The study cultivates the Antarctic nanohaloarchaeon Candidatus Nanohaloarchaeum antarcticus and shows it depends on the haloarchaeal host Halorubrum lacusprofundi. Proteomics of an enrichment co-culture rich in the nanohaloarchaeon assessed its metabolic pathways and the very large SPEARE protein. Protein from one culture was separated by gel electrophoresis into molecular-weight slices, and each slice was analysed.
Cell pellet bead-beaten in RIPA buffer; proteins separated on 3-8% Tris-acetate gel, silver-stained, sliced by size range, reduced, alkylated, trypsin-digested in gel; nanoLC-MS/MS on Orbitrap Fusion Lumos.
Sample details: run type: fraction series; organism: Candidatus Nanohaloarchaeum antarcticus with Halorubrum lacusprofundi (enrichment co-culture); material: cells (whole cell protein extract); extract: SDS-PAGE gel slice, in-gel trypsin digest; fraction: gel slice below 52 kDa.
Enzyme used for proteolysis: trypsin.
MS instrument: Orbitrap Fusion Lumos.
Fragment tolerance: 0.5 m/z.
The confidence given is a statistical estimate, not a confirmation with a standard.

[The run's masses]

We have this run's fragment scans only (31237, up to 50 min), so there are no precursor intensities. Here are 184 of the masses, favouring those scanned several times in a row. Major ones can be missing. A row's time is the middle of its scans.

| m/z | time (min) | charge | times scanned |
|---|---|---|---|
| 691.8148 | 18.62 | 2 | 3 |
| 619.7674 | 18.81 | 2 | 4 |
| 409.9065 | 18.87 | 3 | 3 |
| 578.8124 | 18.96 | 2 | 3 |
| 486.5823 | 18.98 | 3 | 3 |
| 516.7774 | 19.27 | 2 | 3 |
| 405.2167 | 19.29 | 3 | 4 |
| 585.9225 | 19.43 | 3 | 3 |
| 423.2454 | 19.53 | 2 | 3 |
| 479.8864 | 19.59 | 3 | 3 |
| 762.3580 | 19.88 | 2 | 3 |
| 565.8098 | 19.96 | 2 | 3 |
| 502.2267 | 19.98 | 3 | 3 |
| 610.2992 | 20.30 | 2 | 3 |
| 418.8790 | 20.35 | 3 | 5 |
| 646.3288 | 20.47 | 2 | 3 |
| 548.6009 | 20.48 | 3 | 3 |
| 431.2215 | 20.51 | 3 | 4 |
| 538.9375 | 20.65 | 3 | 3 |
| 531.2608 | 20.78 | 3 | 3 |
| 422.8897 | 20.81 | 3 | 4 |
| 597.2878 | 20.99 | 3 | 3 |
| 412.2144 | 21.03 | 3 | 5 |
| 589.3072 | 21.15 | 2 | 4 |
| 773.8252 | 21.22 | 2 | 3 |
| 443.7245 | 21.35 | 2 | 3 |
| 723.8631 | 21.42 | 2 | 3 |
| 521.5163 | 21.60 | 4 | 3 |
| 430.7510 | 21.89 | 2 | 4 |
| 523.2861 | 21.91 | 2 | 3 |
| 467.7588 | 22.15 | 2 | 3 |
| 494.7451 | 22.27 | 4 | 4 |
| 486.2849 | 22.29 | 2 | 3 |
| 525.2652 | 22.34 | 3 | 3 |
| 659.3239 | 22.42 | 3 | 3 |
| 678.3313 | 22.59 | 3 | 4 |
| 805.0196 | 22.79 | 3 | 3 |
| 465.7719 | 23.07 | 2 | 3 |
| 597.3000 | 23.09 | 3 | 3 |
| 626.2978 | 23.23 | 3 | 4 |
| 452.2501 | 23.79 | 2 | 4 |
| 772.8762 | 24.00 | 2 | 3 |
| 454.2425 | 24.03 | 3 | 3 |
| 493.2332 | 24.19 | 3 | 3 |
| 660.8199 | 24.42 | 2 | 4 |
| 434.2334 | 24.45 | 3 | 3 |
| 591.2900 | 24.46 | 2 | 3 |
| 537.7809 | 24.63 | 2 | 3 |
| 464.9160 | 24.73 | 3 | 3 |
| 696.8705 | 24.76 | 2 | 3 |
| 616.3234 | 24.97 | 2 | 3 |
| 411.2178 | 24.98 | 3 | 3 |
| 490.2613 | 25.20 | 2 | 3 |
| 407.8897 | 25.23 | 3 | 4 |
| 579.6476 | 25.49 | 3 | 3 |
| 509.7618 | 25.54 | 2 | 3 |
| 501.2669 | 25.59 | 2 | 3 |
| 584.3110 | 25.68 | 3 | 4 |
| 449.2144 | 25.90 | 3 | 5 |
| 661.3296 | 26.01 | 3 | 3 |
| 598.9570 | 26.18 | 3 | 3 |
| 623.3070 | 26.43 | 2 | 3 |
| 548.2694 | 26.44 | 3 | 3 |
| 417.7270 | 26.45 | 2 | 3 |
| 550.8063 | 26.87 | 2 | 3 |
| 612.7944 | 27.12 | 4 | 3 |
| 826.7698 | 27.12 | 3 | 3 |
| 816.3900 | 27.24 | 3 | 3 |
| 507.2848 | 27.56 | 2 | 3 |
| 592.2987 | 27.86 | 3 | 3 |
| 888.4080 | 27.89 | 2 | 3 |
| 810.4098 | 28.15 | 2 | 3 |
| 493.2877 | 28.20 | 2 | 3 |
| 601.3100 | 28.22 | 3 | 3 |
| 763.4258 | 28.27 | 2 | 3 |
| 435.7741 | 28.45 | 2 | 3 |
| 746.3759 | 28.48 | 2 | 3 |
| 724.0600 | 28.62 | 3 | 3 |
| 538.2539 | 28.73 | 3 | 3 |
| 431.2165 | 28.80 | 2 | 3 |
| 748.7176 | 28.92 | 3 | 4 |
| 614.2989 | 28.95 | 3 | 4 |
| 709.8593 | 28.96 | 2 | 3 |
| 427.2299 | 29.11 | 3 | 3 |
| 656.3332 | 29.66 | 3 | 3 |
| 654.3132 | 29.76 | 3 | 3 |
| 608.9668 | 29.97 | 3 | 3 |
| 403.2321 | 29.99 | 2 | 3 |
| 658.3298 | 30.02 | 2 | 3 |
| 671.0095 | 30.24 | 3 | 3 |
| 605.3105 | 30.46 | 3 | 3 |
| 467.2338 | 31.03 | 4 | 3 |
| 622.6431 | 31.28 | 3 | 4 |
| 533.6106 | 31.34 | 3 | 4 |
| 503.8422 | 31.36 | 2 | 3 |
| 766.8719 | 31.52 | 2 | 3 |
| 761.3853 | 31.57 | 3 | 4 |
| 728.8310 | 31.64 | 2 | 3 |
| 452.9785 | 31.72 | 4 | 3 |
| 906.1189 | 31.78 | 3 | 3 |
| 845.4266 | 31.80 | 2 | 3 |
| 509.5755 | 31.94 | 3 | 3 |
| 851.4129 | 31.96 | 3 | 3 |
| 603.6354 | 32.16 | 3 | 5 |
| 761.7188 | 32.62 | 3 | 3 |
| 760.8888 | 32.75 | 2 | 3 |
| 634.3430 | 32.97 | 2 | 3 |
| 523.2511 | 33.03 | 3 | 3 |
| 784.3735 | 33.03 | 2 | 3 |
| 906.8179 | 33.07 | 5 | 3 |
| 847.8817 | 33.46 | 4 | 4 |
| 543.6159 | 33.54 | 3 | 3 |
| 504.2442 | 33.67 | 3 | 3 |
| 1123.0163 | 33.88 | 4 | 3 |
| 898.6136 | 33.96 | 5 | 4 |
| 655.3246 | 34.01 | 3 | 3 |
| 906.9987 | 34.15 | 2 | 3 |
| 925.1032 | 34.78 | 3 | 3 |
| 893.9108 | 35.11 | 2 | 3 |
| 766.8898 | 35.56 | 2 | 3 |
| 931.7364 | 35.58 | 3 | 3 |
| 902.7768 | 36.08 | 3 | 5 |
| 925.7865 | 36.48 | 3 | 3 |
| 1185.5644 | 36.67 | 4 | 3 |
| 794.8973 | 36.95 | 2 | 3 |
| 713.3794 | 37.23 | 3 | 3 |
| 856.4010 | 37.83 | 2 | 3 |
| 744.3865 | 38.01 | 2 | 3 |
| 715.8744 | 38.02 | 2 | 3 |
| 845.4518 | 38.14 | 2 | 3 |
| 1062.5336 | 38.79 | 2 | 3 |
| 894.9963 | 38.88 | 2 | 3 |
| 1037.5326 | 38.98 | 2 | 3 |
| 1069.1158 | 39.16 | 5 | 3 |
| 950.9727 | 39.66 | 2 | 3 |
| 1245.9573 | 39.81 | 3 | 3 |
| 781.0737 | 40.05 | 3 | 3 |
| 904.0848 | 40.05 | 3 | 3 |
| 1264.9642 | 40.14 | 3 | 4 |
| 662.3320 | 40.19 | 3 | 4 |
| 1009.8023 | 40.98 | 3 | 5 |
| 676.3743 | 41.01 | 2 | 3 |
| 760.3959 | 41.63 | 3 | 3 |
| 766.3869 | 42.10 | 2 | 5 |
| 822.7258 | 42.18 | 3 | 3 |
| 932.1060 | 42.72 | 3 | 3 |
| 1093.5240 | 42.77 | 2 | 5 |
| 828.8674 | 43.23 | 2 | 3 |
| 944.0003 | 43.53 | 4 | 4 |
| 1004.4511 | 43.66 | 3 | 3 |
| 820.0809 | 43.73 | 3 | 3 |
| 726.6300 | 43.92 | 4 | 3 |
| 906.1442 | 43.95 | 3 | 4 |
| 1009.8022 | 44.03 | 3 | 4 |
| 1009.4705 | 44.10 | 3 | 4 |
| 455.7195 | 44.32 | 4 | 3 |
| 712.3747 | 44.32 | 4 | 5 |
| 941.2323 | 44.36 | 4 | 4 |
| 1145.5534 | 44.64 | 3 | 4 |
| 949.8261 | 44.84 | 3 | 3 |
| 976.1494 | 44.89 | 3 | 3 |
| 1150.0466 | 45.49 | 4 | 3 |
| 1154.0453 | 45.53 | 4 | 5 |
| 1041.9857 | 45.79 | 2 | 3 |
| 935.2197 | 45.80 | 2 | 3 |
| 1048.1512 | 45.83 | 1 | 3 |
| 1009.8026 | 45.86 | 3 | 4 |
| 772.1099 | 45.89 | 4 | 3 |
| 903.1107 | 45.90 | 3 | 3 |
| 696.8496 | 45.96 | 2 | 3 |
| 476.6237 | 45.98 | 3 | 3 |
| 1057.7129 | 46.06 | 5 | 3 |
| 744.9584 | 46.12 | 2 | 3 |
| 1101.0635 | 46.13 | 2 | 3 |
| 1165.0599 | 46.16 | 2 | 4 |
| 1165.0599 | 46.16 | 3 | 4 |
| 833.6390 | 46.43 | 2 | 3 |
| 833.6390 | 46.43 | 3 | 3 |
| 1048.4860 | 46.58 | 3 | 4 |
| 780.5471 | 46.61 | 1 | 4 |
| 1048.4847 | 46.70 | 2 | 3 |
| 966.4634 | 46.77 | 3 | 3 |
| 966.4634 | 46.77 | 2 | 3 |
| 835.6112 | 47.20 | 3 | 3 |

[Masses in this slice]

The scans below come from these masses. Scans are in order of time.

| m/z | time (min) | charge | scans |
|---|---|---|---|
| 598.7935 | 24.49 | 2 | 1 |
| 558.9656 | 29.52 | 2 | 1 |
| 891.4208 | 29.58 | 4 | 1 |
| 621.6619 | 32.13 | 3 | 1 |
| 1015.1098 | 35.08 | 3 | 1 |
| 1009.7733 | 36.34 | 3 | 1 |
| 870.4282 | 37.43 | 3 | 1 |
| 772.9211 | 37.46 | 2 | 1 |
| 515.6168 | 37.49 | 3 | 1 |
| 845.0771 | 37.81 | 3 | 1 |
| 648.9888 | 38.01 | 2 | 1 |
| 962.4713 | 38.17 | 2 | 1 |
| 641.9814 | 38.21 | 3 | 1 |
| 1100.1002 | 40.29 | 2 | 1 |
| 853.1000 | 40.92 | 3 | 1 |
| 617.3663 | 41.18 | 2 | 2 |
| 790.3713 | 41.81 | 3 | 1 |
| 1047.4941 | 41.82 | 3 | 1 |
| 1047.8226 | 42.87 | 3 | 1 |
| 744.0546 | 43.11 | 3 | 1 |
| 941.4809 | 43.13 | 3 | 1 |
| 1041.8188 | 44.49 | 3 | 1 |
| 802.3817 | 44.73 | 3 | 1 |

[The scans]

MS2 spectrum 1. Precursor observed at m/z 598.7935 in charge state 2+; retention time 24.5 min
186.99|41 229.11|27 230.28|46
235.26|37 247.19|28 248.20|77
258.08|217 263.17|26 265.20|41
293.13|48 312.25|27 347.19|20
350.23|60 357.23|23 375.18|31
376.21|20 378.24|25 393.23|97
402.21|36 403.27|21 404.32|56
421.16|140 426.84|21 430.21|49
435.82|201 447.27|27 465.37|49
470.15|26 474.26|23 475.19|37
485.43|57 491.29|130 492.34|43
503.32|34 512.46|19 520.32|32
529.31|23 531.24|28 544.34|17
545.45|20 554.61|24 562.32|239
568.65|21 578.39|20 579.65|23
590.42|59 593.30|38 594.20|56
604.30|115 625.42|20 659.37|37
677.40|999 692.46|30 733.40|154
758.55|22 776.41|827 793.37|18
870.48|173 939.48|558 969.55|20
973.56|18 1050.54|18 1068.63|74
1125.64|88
Call: AGEYVDASGVTK - 99%
Fragment ions: 248.20 is y2 | 258.08 is b3 | 347.19 is y3 | 393.23 is a4 | 404.32 is y4 | 421.16 is b4 | 474.26 is y5-NH3 | 491.29 is y5 | 520.32 is b5 | 544.34 is y6-H2O | 562.32 is y6 | 659.37 is y7-H2O | 677.40 is y7 | 776.41 is y8 | 793.37 is b8 | 939.48 is y9 | 1068.63 is y10 | 1125.64 is y11

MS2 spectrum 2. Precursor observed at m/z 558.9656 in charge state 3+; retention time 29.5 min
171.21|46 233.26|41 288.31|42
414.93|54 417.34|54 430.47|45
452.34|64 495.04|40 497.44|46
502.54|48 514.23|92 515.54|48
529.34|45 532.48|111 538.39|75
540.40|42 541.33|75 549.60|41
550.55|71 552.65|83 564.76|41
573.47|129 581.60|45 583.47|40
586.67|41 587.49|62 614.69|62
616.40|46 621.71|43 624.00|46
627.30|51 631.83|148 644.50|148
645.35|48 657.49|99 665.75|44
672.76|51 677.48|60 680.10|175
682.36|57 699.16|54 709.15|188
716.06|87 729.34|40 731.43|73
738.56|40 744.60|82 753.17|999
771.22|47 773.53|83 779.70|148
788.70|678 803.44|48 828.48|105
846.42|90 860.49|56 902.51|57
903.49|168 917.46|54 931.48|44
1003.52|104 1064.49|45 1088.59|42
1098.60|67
Call: VASYRPVEQLDEIR - 98%
Fragment ions: 171.21 is b2 | 288.31 is y2 | 417.34 is y3 | 514.23 is y4-H2O | 532.48 is y4 | 657.49 is b6-NH3 | 753.17 is y12++ | 773.53 is y6 or b7 | 779.70 is y13-H2O++ | 788.70 is y13++ | 1098.60 is y9

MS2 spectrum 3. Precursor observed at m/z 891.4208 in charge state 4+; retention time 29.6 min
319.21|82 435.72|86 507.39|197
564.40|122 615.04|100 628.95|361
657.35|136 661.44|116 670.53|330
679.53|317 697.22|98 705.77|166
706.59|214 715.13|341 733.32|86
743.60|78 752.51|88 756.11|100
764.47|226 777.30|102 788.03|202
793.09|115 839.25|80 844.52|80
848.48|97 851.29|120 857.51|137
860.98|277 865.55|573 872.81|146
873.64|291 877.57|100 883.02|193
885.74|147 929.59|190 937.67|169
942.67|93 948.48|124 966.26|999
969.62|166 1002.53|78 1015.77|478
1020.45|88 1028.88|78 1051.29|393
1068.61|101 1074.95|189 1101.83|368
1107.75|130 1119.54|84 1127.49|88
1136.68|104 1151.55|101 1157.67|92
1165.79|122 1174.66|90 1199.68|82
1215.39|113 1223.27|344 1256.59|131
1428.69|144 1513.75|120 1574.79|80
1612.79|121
Call: H[Carbamidomethyl]VDTAQMYDNETAVGEGIATADVDRDDVVVATK - 10% or HVDTAQM[Carbamidomethyl]YDNETAVGEGIATADVDRDDVVVATK - 10% or HVDTAQMYD[Carbamidomethyl]NETAVGEGIATADVDRDDVVVATK - 5% or HVD[Carbamidomethyl]TAQMYDNETAVGEGIATADVDRDDVVVATK - 5%
Positional isomers that this scan does not fully resolve.
Fragment ions (top candidate): 319.21 is y3 | 743.60 is y14-H2O++ | 752.51 is y14++ | 788.03 is y15++ | 844.52 is y16++ | 872.81 is y17++ | 929.59 is b17-H2O++ | 937.67 is y18++ | 966.26 is y19++ | 1002.53 is y9 | 1015.77 is y20++ | 1051.29 is y21++ | 1101.83 is y22++ | 1199.68 is y11-NH3 | 1223.27 is y24++ | 1574.79 is y15

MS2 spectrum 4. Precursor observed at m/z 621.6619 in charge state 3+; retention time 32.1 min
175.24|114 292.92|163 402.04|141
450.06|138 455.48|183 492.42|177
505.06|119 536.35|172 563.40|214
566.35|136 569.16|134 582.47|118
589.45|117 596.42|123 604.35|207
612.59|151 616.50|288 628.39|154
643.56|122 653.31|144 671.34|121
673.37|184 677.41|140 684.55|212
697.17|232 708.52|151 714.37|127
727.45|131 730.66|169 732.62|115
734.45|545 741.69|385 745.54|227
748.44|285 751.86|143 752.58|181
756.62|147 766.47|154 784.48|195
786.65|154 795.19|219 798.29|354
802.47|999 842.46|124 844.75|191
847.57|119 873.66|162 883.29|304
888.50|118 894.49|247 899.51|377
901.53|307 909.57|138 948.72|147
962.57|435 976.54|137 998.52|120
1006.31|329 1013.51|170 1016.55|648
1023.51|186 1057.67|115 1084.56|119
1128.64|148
Call: VHAALANGLDVGERVADGV - 99%
Fragment ions: 175.24 is y2 | 492.42 is b5 | 563.40 is b6 | 677.41 is b7 | 727.45 is y7-H2O | 734.45 is b8 | 745.54 is y7 | 784.48 is y8-H2O | 802.47 is y8 | 847.57 is b9 | 873.66 is b18++ or y18-H2O++ | 901.53 is y9 | 962.57 is b10 | 1016.55 is y10

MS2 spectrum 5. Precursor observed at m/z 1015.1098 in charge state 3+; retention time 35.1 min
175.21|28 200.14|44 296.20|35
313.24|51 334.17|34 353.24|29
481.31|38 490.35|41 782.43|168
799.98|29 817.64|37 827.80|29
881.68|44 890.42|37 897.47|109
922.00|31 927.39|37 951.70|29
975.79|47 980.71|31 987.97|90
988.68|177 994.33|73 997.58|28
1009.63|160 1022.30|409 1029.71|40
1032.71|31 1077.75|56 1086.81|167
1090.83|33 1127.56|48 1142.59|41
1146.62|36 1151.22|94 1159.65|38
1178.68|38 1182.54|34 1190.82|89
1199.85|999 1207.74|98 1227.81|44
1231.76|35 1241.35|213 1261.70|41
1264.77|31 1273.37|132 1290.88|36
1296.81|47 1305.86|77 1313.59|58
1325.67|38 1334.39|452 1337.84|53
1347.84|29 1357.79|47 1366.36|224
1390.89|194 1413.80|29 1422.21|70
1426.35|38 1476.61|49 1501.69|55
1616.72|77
Call: QAIGEM[Oxidation]PEEPLAERYWDDDYEWER - 99%
Fragment ions: 175.21 is y1 | 200.14 is b2 | 296.20 is b3-NH3 | 313.24 is b3 | 353.24 is b4-NH3 | 481.31 is b5-H2O | 490.35 is y3 | 782.43 is y5 | 881.68 is y12++ | 897.47 is y6 | 1022.30 is y15++ | 1086.81 is y16++ | 1127.56 is y8 | 1151.22 is y17++ | 1190.82 is y18-H2O++ | 1199.85 is y18++ | 1273.37 is y19++ | 1313.59 is y9 | 1337.84 is y20++ | 1366.36 is y21++ | 1476.61 is y10

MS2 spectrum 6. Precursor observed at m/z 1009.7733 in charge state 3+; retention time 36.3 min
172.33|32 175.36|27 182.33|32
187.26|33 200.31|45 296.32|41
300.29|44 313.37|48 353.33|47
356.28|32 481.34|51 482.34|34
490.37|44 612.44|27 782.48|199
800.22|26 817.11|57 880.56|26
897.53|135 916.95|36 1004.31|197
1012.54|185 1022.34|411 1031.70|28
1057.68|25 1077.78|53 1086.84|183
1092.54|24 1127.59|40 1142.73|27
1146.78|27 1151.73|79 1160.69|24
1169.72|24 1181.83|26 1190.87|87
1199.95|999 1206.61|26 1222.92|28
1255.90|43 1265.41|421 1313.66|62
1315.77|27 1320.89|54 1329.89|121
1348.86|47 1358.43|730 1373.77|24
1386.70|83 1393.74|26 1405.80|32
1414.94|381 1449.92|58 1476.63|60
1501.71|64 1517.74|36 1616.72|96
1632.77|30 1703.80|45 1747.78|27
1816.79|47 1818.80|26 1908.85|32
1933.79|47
Against scan 5, this peptide measures about 16.01 Da lighter. Shared peaks include scan 5's y5, y6, y8, y9, y10, y15++, y16++ and y18++. Shifted by that mass, divided by the ion's charge: scan 5's y19++ to 1265.41, y20++ to 1329.89, y21++ to 1358.43.
Call: QAIGEMPEEPLAERYWDDDYEWER - 99%
Fragment ions: 172.33 is a2 | 175.36 is y1 | 200.31 is b2 | 296.32 is b3-NH3 | 313.37 is b3 | 353.33 is b4-NH3 | 481.34 is b5-H2O | 490.37 is y3 | 612.44 is b6-H2O | 782.48 is y5 | 817.11 is y11++ | 880.56 is y6-NH3 | 897.53 is y6 | 916.95 is y13++ | 1012.54 is y7 | 1022.34 is y15++ | 1077.78 is y16-H2O++ | 1086.84 is y16++ | 1127.59 is y8 | 1190.87 is y18-H2O++ | 1199.95 is y18++ | 1265.41 is y19++ | 1313.66 is y9 | 1329.89 is y20++ | 1358.43 is y21++ | 1405.80 is y22-H2O++ | 1414.94 is y22++ | 1476.63 is y10 | 1632.77 is y11

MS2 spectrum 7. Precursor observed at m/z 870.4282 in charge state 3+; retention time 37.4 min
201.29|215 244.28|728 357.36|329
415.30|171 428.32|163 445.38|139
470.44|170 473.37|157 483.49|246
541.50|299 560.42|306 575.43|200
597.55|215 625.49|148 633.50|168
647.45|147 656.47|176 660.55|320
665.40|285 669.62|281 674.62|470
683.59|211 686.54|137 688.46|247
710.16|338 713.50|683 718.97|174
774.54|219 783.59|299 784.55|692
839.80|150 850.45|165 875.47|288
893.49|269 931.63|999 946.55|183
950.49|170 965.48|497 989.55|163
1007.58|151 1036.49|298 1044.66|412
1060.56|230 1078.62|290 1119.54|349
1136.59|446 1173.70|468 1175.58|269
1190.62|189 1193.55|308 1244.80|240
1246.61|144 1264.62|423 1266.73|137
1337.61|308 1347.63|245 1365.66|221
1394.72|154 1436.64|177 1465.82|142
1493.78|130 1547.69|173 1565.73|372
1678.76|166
Call: EVPDHESVGGADATAELFAGDALLPK - 99%
Fragment ions: 201.29 is a2 | 244.28 is y2 | 357.36 is y3 | 470.44 is y4 | 541.50 is y5 | 597.55 is b12++ | 656.47 is y6 | 674.62 is b14-H2O++ | 683.59 is b14++ | 710.16 is b15-H2O++ | 713.50 is y7 | 718.97 is b15++ | 774.54 is b16-H2O++ | 783.59 is b16++ | 784.55 is y8 | 839.80 is b17++ | 875.47 is b8-H2O | 893.49 is b8 | 931.63 is y9 | 950.49 is b9 | 989.55 is b10-H2O | 1007.58 is b10 or y21-H2O++ | 1044.66 is y10 | 1060.56 is b11-H2O | 1078.62 is b11 | 1173.70 is y11 | 1175.58 is b12-H2O | 1193.55 is b12 | 1244.80 is y12 | 1246.61 is b13-H2O | 1264.62 is b13 | 1347.63 is b14-H2O | 1365.66 is b14 | 1436.64 is b15 | 1565.73 is b16 | 1678.76 is b17

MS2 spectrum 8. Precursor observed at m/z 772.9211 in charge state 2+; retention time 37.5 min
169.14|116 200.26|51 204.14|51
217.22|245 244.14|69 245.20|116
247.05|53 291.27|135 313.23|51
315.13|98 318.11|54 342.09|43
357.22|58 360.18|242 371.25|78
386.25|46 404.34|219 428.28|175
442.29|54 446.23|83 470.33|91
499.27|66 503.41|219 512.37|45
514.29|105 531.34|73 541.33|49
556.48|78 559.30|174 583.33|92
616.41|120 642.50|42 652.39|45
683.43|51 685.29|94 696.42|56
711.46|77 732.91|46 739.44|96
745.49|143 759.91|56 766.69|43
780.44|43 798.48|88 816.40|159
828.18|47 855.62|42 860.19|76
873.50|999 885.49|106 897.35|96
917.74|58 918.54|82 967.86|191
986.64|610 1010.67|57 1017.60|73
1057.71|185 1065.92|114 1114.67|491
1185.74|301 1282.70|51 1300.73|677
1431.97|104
Call: IMDAGALGAEIVLSGK - 99%
Fragment ions: 204.14 is y2 | 217.22 is a2 | 245.20 is b2 | 291.27 is y3 | 342.09 is b3-H2O | 360.18 is b3 | 386.25 is y4-H2O | 404.34 is y4 | 428.28 is y9-H2O++ | 470.33 is b5-H2O | 503.41 is y5 | 531.34 is a6 | 541.33 is b6-H2O | 559.30 is b6 | 616.41 is y6 | 711.46 is b8-H2O | 745.49 is y7 | 798.48 is y8-H2O | 816.40 is y8 | 855.62 is y9-H2O | 873.50 is y9 | 986.64 is y10 | 1057.71 is y11 | 1114.67 is y12 | 1185.74 is y13 | 1282.70 is y14-H2O | 1300.73 is y14 | 1431.97 is y15

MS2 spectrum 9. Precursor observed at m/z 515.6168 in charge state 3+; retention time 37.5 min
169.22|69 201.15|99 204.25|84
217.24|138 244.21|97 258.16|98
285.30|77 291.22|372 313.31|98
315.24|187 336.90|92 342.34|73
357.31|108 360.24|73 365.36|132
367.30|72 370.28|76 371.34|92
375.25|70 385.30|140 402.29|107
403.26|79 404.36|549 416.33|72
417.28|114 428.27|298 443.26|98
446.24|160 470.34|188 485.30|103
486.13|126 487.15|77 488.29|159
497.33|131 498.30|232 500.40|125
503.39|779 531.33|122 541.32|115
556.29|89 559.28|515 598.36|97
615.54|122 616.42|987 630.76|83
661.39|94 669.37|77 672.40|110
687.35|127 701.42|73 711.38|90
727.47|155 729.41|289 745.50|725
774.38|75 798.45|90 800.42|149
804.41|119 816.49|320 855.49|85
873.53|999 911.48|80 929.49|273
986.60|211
Same neutral mass as scan 8, in a different charge state and at about the same time. Shared peaks include scan 8's y3, y4, y5, y6, y7, y8, y9 and y10.
Call: IMDAGALGAEIVLSGK - 99%
Fragment ions: 204.25 is y2 | 217.24 is a2 | 291.22 is y3 | 342.34 is b3-H2O | 360.24 is b3 | 365.36 is b8++ | 404.36 is y4 | 470.34 is b5-H2O | 488.29 is b5 | 503.39 is y5 | 531.33 is a6 | 541.32 is b6-H2O | 559.28 is b6 | 616.42 is y6 | 672.40 is b7 | 701.42 is a8 | 711.38 is b8-H2O | 727.47 is y7-H2O | 729.41 is b8 | 745.50 is y7 | 800.42 is b9 | 816.49 is y8 | 855.49 is y9-H2O | 873.53 is y9 | 911.48 is b10-H2O | 929.49 is b10 | 986.60 is y10

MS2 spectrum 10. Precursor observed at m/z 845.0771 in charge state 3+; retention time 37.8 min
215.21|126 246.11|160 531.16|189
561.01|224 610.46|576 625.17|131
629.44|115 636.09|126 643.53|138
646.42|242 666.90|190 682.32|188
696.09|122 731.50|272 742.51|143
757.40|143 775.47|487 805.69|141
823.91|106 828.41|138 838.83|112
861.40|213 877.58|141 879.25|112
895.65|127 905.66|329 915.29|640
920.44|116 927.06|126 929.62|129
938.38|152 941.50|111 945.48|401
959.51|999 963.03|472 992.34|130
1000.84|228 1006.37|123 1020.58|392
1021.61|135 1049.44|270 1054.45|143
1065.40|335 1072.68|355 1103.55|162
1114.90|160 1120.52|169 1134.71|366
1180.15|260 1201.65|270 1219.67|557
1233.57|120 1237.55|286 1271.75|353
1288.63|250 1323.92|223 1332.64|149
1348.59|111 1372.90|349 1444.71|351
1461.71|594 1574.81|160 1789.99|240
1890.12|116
Call: VAGIGHPDNAGDDLEILAEDIQDR - 90%
Fragment ions: 610.46 is b13++ | 629.44 is y5-NH3 | 646.42 is y5 | 666.90 is b14++ | 731.50 is b15++ | 757.40 is y6-H2O | 775.47 is y6 | 861.40 is b9 | 941.50 is y8-H2O | 959.51 is y8 | 1072.68 is y9 | 1180.15 is b23++ | 1201.65 is y10 | 1219.67 is b13 | 1332.64 is b14 | 1461.71 is b15 | 1574.81 is b16

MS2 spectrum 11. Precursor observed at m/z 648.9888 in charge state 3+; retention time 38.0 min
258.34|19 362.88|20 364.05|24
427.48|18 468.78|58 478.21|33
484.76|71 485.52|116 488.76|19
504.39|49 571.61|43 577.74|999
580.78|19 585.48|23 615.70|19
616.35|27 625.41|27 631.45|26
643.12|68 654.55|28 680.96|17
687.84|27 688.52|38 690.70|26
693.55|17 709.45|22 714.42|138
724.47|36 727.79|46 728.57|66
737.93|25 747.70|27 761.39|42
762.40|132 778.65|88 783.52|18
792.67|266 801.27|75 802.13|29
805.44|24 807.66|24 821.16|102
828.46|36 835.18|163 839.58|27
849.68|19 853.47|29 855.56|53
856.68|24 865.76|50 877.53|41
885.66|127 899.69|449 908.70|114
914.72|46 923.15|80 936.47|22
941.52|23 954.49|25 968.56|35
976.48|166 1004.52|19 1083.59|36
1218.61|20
Call: VDVRDEFDLERFFEK at M+1 - 99%
Fragment ions: 484.76 is y7++ | 577.74 is y13+++ | 585.48 is b5 | 687.84 is b11++ | 709.45 is y5-NH3 | 714.42 is b6 | 737.93 is y11++ | 761.39 is b12++ | 835.18 is b13++ | 855.56 is y6 | 856.68 is y6 M+1 | 865.76 is y13++ | 899.69 is b14++ | 923.15 is y14++ | 968.56 is y7 | 976.48 is b8 | 1083.59 is y8 | 1218.61 is b10

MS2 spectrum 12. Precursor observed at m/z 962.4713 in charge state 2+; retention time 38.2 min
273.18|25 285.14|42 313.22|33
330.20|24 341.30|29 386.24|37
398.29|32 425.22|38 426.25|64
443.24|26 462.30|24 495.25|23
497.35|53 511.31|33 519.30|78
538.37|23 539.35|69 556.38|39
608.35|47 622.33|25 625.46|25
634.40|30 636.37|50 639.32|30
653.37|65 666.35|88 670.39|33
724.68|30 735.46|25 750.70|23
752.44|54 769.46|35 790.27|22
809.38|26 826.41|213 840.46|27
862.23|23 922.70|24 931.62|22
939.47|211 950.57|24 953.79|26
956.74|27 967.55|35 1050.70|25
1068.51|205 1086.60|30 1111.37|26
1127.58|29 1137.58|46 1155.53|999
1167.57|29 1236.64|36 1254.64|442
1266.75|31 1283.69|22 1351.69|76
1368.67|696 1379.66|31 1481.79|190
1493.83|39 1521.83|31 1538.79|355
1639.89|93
Call: LGNTGLNVSELC[Carbamidomethyl]FGTWR - 99%
Fragment ions: 285.14 is b3 | 386.24 is b4 | 425.22 is b5-H2O | 426.25 is b5-NH3 | 443.24 is b5 | 462.30 is y3 | 519.30 is y4 | 538.37 is b6-H2O | 539.35 is b6-NH3 | 556.38 is b6 | 653.37 is b7-NH3 | 666.35 is y5 | 670.39 is b7 | 752.44 is b8-NH3 | 769.46 is b8 | 809.38 is y6-NH3 | 826.41 is y6 | 939.47 is y7 | 967.55 is b10-H2O | 1068.51 is y8 | 1137.58 is y9-H2O | 1155.53 is y9 | 1236.64 is y10-H2O | 1254.64 is y10 | 1351.69 is y11-NH3 | 1368.67 is y11 | 1481.79 is y12 | 1521.83 is y13-NH3 | 1538.79 is y13 | 1639.89 is y14

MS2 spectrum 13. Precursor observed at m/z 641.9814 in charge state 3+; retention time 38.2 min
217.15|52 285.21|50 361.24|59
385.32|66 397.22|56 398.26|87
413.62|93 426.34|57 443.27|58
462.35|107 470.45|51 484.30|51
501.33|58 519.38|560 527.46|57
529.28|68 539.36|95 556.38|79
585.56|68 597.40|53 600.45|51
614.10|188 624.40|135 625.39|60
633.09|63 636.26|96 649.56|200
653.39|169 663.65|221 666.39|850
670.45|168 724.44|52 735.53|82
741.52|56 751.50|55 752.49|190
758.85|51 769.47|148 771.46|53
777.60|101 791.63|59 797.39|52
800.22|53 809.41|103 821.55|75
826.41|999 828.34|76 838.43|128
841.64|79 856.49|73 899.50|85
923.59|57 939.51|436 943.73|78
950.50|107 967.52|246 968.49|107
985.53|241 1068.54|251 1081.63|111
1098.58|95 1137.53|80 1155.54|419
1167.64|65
The same neutral mass as scan 12, in a different charge state and at about the same time. Recurring here: that scan's b8, y3, y4, y5, y6, y7, y8 and y9.
Call: LGNTGLNVSELC[Carbamidomethyl]FGTWR - 99%
Fragment ions: 285.21 is b3 | 361.24 is y2 | 385.32 is b8++ | 426.34 is b5-NH3 | 443.27 is b5 | 462.35 is y3 | 470.45 is y7++ | 484.30 is b10-H2O++ | 501.33 is y4-H2O | 519.38 is y4 | 539.36 is b6-NH3 | 556.38 is b6 | 636.26 is precursor-H2O+++ | 653.39 is b7-NH3 | 666.39 is y5 | 670.45 is b7 | 751.50 is b8-H2O | 769.47 is b8 | 809.41 is y6-NH3 | 826.41 is y6 | 856.49 is b9 | 939.51 is y7 | 967.52 is b10-H2O | 968.49 is b10-H2O M+1 | 985.53 is b10 | 1068.54 is y8 | 1081.63 is b11-NH3 | 1098.58 is b11 | 1137.53 is y9-H2O | 1155.54 is y9

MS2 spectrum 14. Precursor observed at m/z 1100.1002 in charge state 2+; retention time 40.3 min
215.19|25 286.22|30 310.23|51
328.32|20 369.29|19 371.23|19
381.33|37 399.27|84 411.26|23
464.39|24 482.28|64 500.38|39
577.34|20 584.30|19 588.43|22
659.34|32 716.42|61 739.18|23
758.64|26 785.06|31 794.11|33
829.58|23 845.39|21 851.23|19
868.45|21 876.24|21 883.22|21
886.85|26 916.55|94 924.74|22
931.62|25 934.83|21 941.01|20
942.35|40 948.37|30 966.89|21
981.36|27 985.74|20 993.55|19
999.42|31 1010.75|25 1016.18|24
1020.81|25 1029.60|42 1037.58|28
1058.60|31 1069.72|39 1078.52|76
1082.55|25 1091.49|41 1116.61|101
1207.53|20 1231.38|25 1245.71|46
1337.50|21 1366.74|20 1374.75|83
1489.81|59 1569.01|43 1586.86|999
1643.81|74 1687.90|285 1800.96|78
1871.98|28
Call: ITLALTPDEESLSLGAAALTGR - 99%
Fragment ions: 215.19 is b2 | 310.23 is b3-H2O | 328.32 is b3 | 381.33 is b4-H2O | 399.27 is b4 | 500.38 is y5-NH3 | 588.43 is y6 | 659.34 is y7 | 716.42 is y8 | 794.11 is y16++ | 829.58 is y9 | 916.55 is y10 | 1029.60 is y11 | 1116.61 is y12 | 1245.71 is y13 | 1374.75 is y14 | 1489.81 is y15 | 1586.86 is y16 | 1687.90 is y17 | 1800.96 is y18 | 1871.98 is y19

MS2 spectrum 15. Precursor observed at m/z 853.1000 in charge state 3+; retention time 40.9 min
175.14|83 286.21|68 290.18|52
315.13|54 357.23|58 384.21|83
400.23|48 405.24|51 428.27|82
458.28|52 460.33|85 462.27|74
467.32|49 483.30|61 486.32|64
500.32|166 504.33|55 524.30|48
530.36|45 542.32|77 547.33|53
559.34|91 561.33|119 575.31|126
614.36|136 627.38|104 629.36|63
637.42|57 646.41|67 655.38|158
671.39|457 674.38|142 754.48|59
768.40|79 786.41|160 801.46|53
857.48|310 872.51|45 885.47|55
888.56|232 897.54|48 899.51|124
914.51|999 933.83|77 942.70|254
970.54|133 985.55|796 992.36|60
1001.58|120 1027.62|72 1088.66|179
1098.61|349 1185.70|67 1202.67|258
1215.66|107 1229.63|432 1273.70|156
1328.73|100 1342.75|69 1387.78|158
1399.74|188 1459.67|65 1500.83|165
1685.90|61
Call: GIDAAFVPTGQTGIMIAGWGNPIDR - 99%
Fragment ions: 175.14 is y1 | 286.21 is b3 | 290.18 is y2 | 357.23 is b4 | 400.23 is a5 | 428.27 is b5 | 483.30 is y4-NH3 | 500.32 is y4 | 547.33 is a6 | 575.31 is b6 | 614.36 is y5 | 646.41 is a7 | 671.39 is y6 | 674.38 is b7 | 857.48 is y7 | 872.51 is b9 | 897.54 is y8-NH3 | 914.51 is y8 | 942.70 is y18++ | 985.55 is y9 | 1098.61 is y10 | 1215.66 is b13 | 1229.63 is y11 | 1328.73 is b14 | 1342.75 is y12 | 1399.74 is y13 | 1459.67 is b15 | 1500.83 is y14 | 1685.90 is y16

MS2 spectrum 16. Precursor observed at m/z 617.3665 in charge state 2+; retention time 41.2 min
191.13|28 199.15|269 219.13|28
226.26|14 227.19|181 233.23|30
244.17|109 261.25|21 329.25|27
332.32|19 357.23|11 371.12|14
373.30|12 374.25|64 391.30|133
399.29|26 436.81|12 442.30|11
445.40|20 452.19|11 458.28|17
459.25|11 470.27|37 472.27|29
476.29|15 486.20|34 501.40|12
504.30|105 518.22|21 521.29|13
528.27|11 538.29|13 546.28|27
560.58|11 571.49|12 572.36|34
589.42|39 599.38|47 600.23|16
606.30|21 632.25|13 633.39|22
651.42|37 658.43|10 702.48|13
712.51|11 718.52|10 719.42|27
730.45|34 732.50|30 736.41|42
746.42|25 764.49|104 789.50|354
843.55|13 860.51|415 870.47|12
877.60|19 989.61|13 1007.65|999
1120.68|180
Call: LLM[Oxidation]AAISKDKK - 85%
Fragment ions: 199.15 is a2 | 227.19 is b2 | 374.25 is b3 | 504.30 is y9++ | 518.22 is y4 | 789.50 is y7 | 860.51 is y8 | 1007.65 is y9 | 1120.68 is y10

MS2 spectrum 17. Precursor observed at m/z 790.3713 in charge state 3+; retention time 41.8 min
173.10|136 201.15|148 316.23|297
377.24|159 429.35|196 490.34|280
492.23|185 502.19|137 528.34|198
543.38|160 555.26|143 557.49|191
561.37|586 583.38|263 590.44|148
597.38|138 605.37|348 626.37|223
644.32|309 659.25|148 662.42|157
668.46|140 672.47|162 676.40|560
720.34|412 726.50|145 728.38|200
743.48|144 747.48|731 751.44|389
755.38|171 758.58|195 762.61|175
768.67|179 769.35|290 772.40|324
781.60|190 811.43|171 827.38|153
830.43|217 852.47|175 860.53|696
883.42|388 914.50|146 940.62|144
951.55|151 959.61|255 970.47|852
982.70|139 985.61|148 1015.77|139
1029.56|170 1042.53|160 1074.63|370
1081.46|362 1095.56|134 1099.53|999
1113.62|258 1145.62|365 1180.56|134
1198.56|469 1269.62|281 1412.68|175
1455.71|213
Call: SLDLVAESVDAAVESYDLDSDR - 99%
Fragment ions: 173.10 is a2 | 201.15 is b2 | 316.23 is b3 | 377.24 is y3 | 429.35 is b4 | 492.23 is y4 | 528.34 is b5 | 605.37 is y5 | 720.34 is y6 | 728.38 is y13++ or b7 | 883.42 is y7 | 914.50 is b9 | 970.47 is y8 | 1029.56 is b10 | 1081.46 is y9-H2O | 1099.53 is y9 | 1180.56 is y10-H2O | 1198.56 is y10 | 1269.62 is y11 | 1455.71 is y13

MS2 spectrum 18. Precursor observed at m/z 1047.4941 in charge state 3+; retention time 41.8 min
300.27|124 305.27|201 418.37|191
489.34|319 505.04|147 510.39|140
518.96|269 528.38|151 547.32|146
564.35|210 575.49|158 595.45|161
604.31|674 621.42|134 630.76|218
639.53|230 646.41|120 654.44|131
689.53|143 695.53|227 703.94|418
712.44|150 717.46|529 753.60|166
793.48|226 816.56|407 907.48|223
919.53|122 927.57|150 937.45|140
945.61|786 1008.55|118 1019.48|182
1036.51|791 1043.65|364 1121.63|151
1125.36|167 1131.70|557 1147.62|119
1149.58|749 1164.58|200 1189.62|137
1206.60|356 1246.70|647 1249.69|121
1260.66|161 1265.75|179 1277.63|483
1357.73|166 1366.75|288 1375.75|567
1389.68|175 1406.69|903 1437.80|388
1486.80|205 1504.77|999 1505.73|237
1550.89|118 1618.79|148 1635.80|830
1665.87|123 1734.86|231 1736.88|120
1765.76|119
Call: VNGHGVGGDNELGAEVMEEDSVEVLDALASK - 99%
Fragment ions: 305.27 is y3 | 418.37 is y4 | 489.34 is y5 | 518.96 is b11++ | 547.32 is b6-NH3 | 564.35 is b6 | 575.49 is b12++ | 604.31 is y6 | 621.42 is b7 | 639.53 is b14++ | 703.94 is b15++ | 717.46 is y7 | 753.60 is b16++ | 793.48 is b9 | 816.56 is y8 | 907.48 is b10 | 927.57 is y9-H2O | 945.61 is y9 | 1019.48 is b11-NH3 | 1036.51 is b11 | 1121.63 is a12 | 1131.70 is y11 | 1149.58 is b12 | 1189.62 is b13-NH3 | 1206.60 is b13 | 1246.70 is y12 | 1249.69 is a14 | 1277.63 is b14 | 1357.73 is y13-H2O | 1375.75 is y13 | 1389.68 is b15-NH3 | 1406.69 is b15 | 1486.80 is y14-H2O | 1504.77 is y14 | 1618.79 is b17-H2O or y15-NH3 | 1635.80 is y15 | 1734.86 is y16 | 1765.76 is b18

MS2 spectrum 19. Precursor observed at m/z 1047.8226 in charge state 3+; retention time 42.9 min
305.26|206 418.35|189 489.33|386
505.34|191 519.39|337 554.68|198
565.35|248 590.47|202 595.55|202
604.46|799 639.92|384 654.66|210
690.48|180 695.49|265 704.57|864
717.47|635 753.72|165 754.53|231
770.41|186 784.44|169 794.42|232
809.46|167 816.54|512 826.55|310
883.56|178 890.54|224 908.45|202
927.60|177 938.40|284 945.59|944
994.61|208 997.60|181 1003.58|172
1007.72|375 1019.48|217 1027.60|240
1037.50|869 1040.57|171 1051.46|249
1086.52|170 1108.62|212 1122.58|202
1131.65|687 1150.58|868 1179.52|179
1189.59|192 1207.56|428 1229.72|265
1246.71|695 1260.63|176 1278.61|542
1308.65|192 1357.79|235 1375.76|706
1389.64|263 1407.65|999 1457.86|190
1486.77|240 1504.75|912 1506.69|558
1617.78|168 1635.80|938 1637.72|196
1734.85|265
Relative to scan 18, this peptide measures about 0.99 Da heavier. The peaks in common include scan 18's y8, y9, y11, y12, y13, y14, y15 and y16.
Call: VN[Deamidated]GHGVGGDNELGAEVMEEDSVEVLDALASK - 85%
Fragment ions: 305.26 is y3 | 418.35 is y4 | 489.33 is y5 | 519.39 is b11++ | 565.35 is b6 | 604.46 is y6 | 639.92 is b14++ | 695.49 is b15-H2O++ | 704.57 is b15++ | 717.47 is y7 | 753.72 is b16++ | 794.42 is b9 | 809.46 is y15-H2O++ | 816.54 is y8 | 908.45 is b10 | 927.60 is y9-H2O | 945.59 is y9 | 1019.48 is b11-H2O | 1027.60 is y10-NH3 | 1037.50 is b11 | 1040.57 is b21-H2O++ | 1108.62 is y21-H2O++ | 1122.58 is a12 | 1131.65 is y11 | 1150.58 is b12 | 1189.59 is b13-H2O | 1207.56 is b13 | 1229.72 is y12-NH3 | 1246.71 is y12 | 1278.61 is b14 | 1357.79 is y13-H2O | 1375.76 is y13 | 1389.64 is b15-H2O | 1407.65 is b15 | 1486.77 is y14-H2O | 1504.75 is y14 | 1506.69 is b16 | 1617.78 is y15-H2O | 1635.80 is y15 | 1637.72 is b17 | 1734.85 is y16

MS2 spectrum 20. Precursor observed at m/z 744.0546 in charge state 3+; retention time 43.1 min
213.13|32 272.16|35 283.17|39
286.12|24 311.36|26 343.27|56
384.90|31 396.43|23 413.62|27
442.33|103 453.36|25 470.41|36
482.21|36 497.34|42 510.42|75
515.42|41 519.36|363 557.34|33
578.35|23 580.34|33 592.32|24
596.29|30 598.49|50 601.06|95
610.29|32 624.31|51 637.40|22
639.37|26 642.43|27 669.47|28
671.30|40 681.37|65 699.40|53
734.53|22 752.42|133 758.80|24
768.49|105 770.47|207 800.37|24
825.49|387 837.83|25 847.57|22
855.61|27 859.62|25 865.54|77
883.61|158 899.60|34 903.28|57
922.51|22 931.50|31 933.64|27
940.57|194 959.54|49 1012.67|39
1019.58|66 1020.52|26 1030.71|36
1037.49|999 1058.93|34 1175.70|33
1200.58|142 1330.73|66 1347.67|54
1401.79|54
Call: TAIQTLAALFYPDGPNDVAPR - 99%
Fragment ions: 272.16 is y2 | 343.27 is y3 | 384.90 is y7++ | 442.33 is y4 | 497.34 is b5-H2O | 515.42 is b5 | 519.36 is y10++ | 557.34 is y5 | 601.06 is y11++ | 671.30 is y6 | 699.40 is b7 | 752.42 is b8-H2O | 768.49 is y7 | 770.47 is b8 | 825.49 is y8 | 855.61 is a9 | 865.54 is b9-H2O | 883.61 is b9 | 922.51 is y9-H2O | 940.57 is y9 | 1012.67 is b10-H2O | 1030.71 is b10 | 1037.49 is y10 | 1175.70 is b11-H2O | 1200.58 is y11 | 1347.67 is y12

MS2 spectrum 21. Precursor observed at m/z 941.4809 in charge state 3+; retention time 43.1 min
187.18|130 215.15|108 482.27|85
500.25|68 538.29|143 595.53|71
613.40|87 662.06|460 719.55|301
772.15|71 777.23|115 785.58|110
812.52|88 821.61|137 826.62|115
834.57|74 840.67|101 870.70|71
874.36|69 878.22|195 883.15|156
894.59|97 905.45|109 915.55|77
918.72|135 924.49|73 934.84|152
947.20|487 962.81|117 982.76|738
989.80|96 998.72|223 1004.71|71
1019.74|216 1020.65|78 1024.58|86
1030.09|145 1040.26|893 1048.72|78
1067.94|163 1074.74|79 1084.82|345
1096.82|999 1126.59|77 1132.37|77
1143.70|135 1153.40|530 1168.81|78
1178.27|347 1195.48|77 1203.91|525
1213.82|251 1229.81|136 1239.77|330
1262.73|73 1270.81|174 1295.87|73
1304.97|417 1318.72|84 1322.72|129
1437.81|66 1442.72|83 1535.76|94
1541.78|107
Call: TLMATLIDAGALVDDGETLRLDESFR - 99%
Fragment ions: 187.18 is a2 | 215.15 is b2 | 500.25 is b5-H2O | 538.29 is y4 | 613.40 is b6-H2O | 662.06 is y11++ | 719.55 is y12++ | 777.23 is y13++ | 826.62 is y14++ or y23+++ | 883.15 is y15++ | 894.59 is b18++ | 905.45 is y7-NH3 | 918.72 is y16++ | 947.20 is y17++ | 982.76 is y18++ | 1040.26 is y19++ | 1096.82 is y20++ | 1153.40 is y21++ | 1203.91 is y22++ | 1270.81 is b13 | 1295.87 is y24-H2O++ | 1304.97 is y24++ | 1322.72 is y11 | 1437.81 is y12 | 1535.76 is y13-NH3

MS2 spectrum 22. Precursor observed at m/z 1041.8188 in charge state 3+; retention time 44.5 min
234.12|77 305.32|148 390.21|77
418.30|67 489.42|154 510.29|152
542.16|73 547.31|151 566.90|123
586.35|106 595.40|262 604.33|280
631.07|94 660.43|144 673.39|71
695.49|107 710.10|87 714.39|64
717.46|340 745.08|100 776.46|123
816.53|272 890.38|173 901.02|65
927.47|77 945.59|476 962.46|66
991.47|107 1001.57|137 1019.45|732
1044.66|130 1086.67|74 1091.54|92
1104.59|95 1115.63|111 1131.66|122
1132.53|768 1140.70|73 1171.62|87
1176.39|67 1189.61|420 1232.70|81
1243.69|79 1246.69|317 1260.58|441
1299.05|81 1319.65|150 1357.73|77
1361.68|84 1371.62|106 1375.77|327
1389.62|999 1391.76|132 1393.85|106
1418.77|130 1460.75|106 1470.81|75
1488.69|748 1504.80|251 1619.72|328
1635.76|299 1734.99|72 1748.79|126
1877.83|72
Relative to scan 18, the neutral mass is about 17.03 Da lighter. Shared peaks include that scan's y8, y9, y11, y12, y13, y14, y15 and y16. Moved by the same mass, divided by the ion's charge: that scan's b6 to 547.31, b9 to 776.46, b10 to 890.38, b11 to 1019.45, b11++ to 510.29.
Call: VN[Ammonia-loss]GHGVGGDNELGAEVMEEDSVEVLDALASK - 60% or VNGHGVGGDN[Ammonia-loss]ELGAEVMEEDSVEVLDALASK - 5%
Positional isomers that this scan does not fully resolve.
Fragment ions (top candidate): 234.12 is y2 | 305.32 is y3 | 418.30 is y4 | 489.42 is y5 | 510.29 is b11++ | 547.31 is b6 | 586.35 is b7-H2O or y6-H2O | 595.40 is b13++ | 604.33 is y6 or b7 | 631.07 is b14++ | 695.49 is b15++ | 717.46 is y7 | 745.08 is b16++ | 776.46 is b9 | 816.53 is y8 | 890.38 is b10 | 927.47 is y9-H2O | 945.59 is y9 | 991.47 is a11 | 1019.45 is b11 | 1044.66 is y10 | 1104.59 is a12 | 1131.66 is y11 | 1132.53 is b12 | 1171.62 is b13-H2O | 1189.61 is b13 | 1243.69 is b14-NH3 | 1246.69 is y12 | 1357.73 is y13-H2O | 1361.68 is a15 | 1371.62 is b15-H2O | 1375.77 is y13 | 1389.62 is b15 | 1460.75 is a16 | 1470.81 is b16-H2O | 1488.69 is b16 | 1504.80 is y14 | 1619.72 is b17 | 1635.76 is y15 | 1734.99 is y16 | 1748.79 is b18 | 1877.83 is b19

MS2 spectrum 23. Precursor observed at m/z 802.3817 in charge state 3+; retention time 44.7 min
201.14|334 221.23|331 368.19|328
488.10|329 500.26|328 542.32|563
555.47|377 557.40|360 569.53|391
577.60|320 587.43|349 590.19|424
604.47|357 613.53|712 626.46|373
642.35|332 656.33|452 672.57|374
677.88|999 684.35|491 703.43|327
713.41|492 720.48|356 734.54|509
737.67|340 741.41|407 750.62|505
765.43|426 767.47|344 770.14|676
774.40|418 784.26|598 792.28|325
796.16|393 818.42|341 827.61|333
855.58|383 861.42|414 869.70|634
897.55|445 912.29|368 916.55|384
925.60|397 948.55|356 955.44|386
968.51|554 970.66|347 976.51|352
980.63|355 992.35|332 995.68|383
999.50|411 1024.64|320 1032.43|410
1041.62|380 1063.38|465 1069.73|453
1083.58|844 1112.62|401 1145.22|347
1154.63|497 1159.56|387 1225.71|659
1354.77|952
Call: LGDERLNGLDAAELAAEVAEM[Oxidation]MA - 80% or LGDERLNGLDAAELAAEVAEMM[Oxidation]A - 15%
Positional isomers that this scan does not fully resolve.
Fragment ions (top candidate): 221.23 is y2 | 368.19 is y3 | 542.32 is b10++ | 613.53 is b12++ | 677.88 is b13++ | 684.35 is b6 | 734.54 is b14++ | 770.14 is b15++ | 968.51 is b9 | 1083.58 is b10 | 1154.63 is b11 | 1225.71 is b12 | 1354.77 is b13

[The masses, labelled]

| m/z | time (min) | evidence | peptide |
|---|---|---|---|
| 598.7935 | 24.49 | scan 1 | AGEYVDASGVTK |
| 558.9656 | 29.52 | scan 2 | VASYRPVEQLDEIR |
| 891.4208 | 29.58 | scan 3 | H[Carbamidomethyl]VDTAQMYDNETAVGEGIATADVDRDDVVVATK (only a guess) |
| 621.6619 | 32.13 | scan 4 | VHAALANGLDVGERVADGV |
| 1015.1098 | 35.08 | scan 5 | QAIGEM[Oxidation]PEEPLAERYWDDDYEWER |
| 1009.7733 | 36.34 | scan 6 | QAIGEMPEEPLAERYWDDDYEWER |
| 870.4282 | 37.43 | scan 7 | EVPDHESVGGADATAELFAGDALLPK |
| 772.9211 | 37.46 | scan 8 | IMDAGALGAEIVLSGK |
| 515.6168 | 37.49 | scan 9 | IMDAGALGAEIVLSGK |
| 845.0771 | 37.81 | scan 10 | VAGIGHPDNAGDDLEILAEDIQDR |
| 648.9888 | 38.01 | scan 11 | VDVRDEFDLERFFEK at M+1 |
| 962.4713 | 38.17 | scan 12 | LGNTGLNVSELC[Carbamidomethyl]FGTWR |
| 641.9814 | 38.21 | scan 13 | LGNTGLNVSELC[Carbamidomethyl]FGTWR |
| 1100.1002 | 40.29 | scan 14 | ITLALTPDEESLSLGAAALTGR |
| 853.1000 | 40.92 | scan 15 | GIDAAFVPTGQTGIMIAGWGNPIDR |
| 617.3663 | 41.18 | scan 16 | LLM[Oxidation]AAISKDKK |
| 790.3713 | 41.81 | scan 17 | SLDLVAESVDAAVESYDLDSDR |
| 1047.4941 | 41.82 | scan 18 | VNGHGVGGDNELGAEVMEEDSVEVLDALASK |
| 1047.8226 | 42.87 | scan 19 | VN[Deamidated]GHGVGGDNELGAEVMEEDSVEVLDALASK |
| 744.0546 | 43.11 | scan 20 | TAIQTLAALFYPDGPNDVAPR |
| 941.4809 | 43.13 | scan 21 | TLMATLIDAGALVDDGETLRLDESFR |
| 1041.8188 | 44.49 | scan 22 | VN[Ammonia-loss]GHGVGGDNELGAEVMEEDSVEVLDALASK (uncertain) |
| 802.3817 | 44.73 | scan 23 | LGDERLNGLDAAELAAEVAEM[Oxidation]MA (site uncertain) |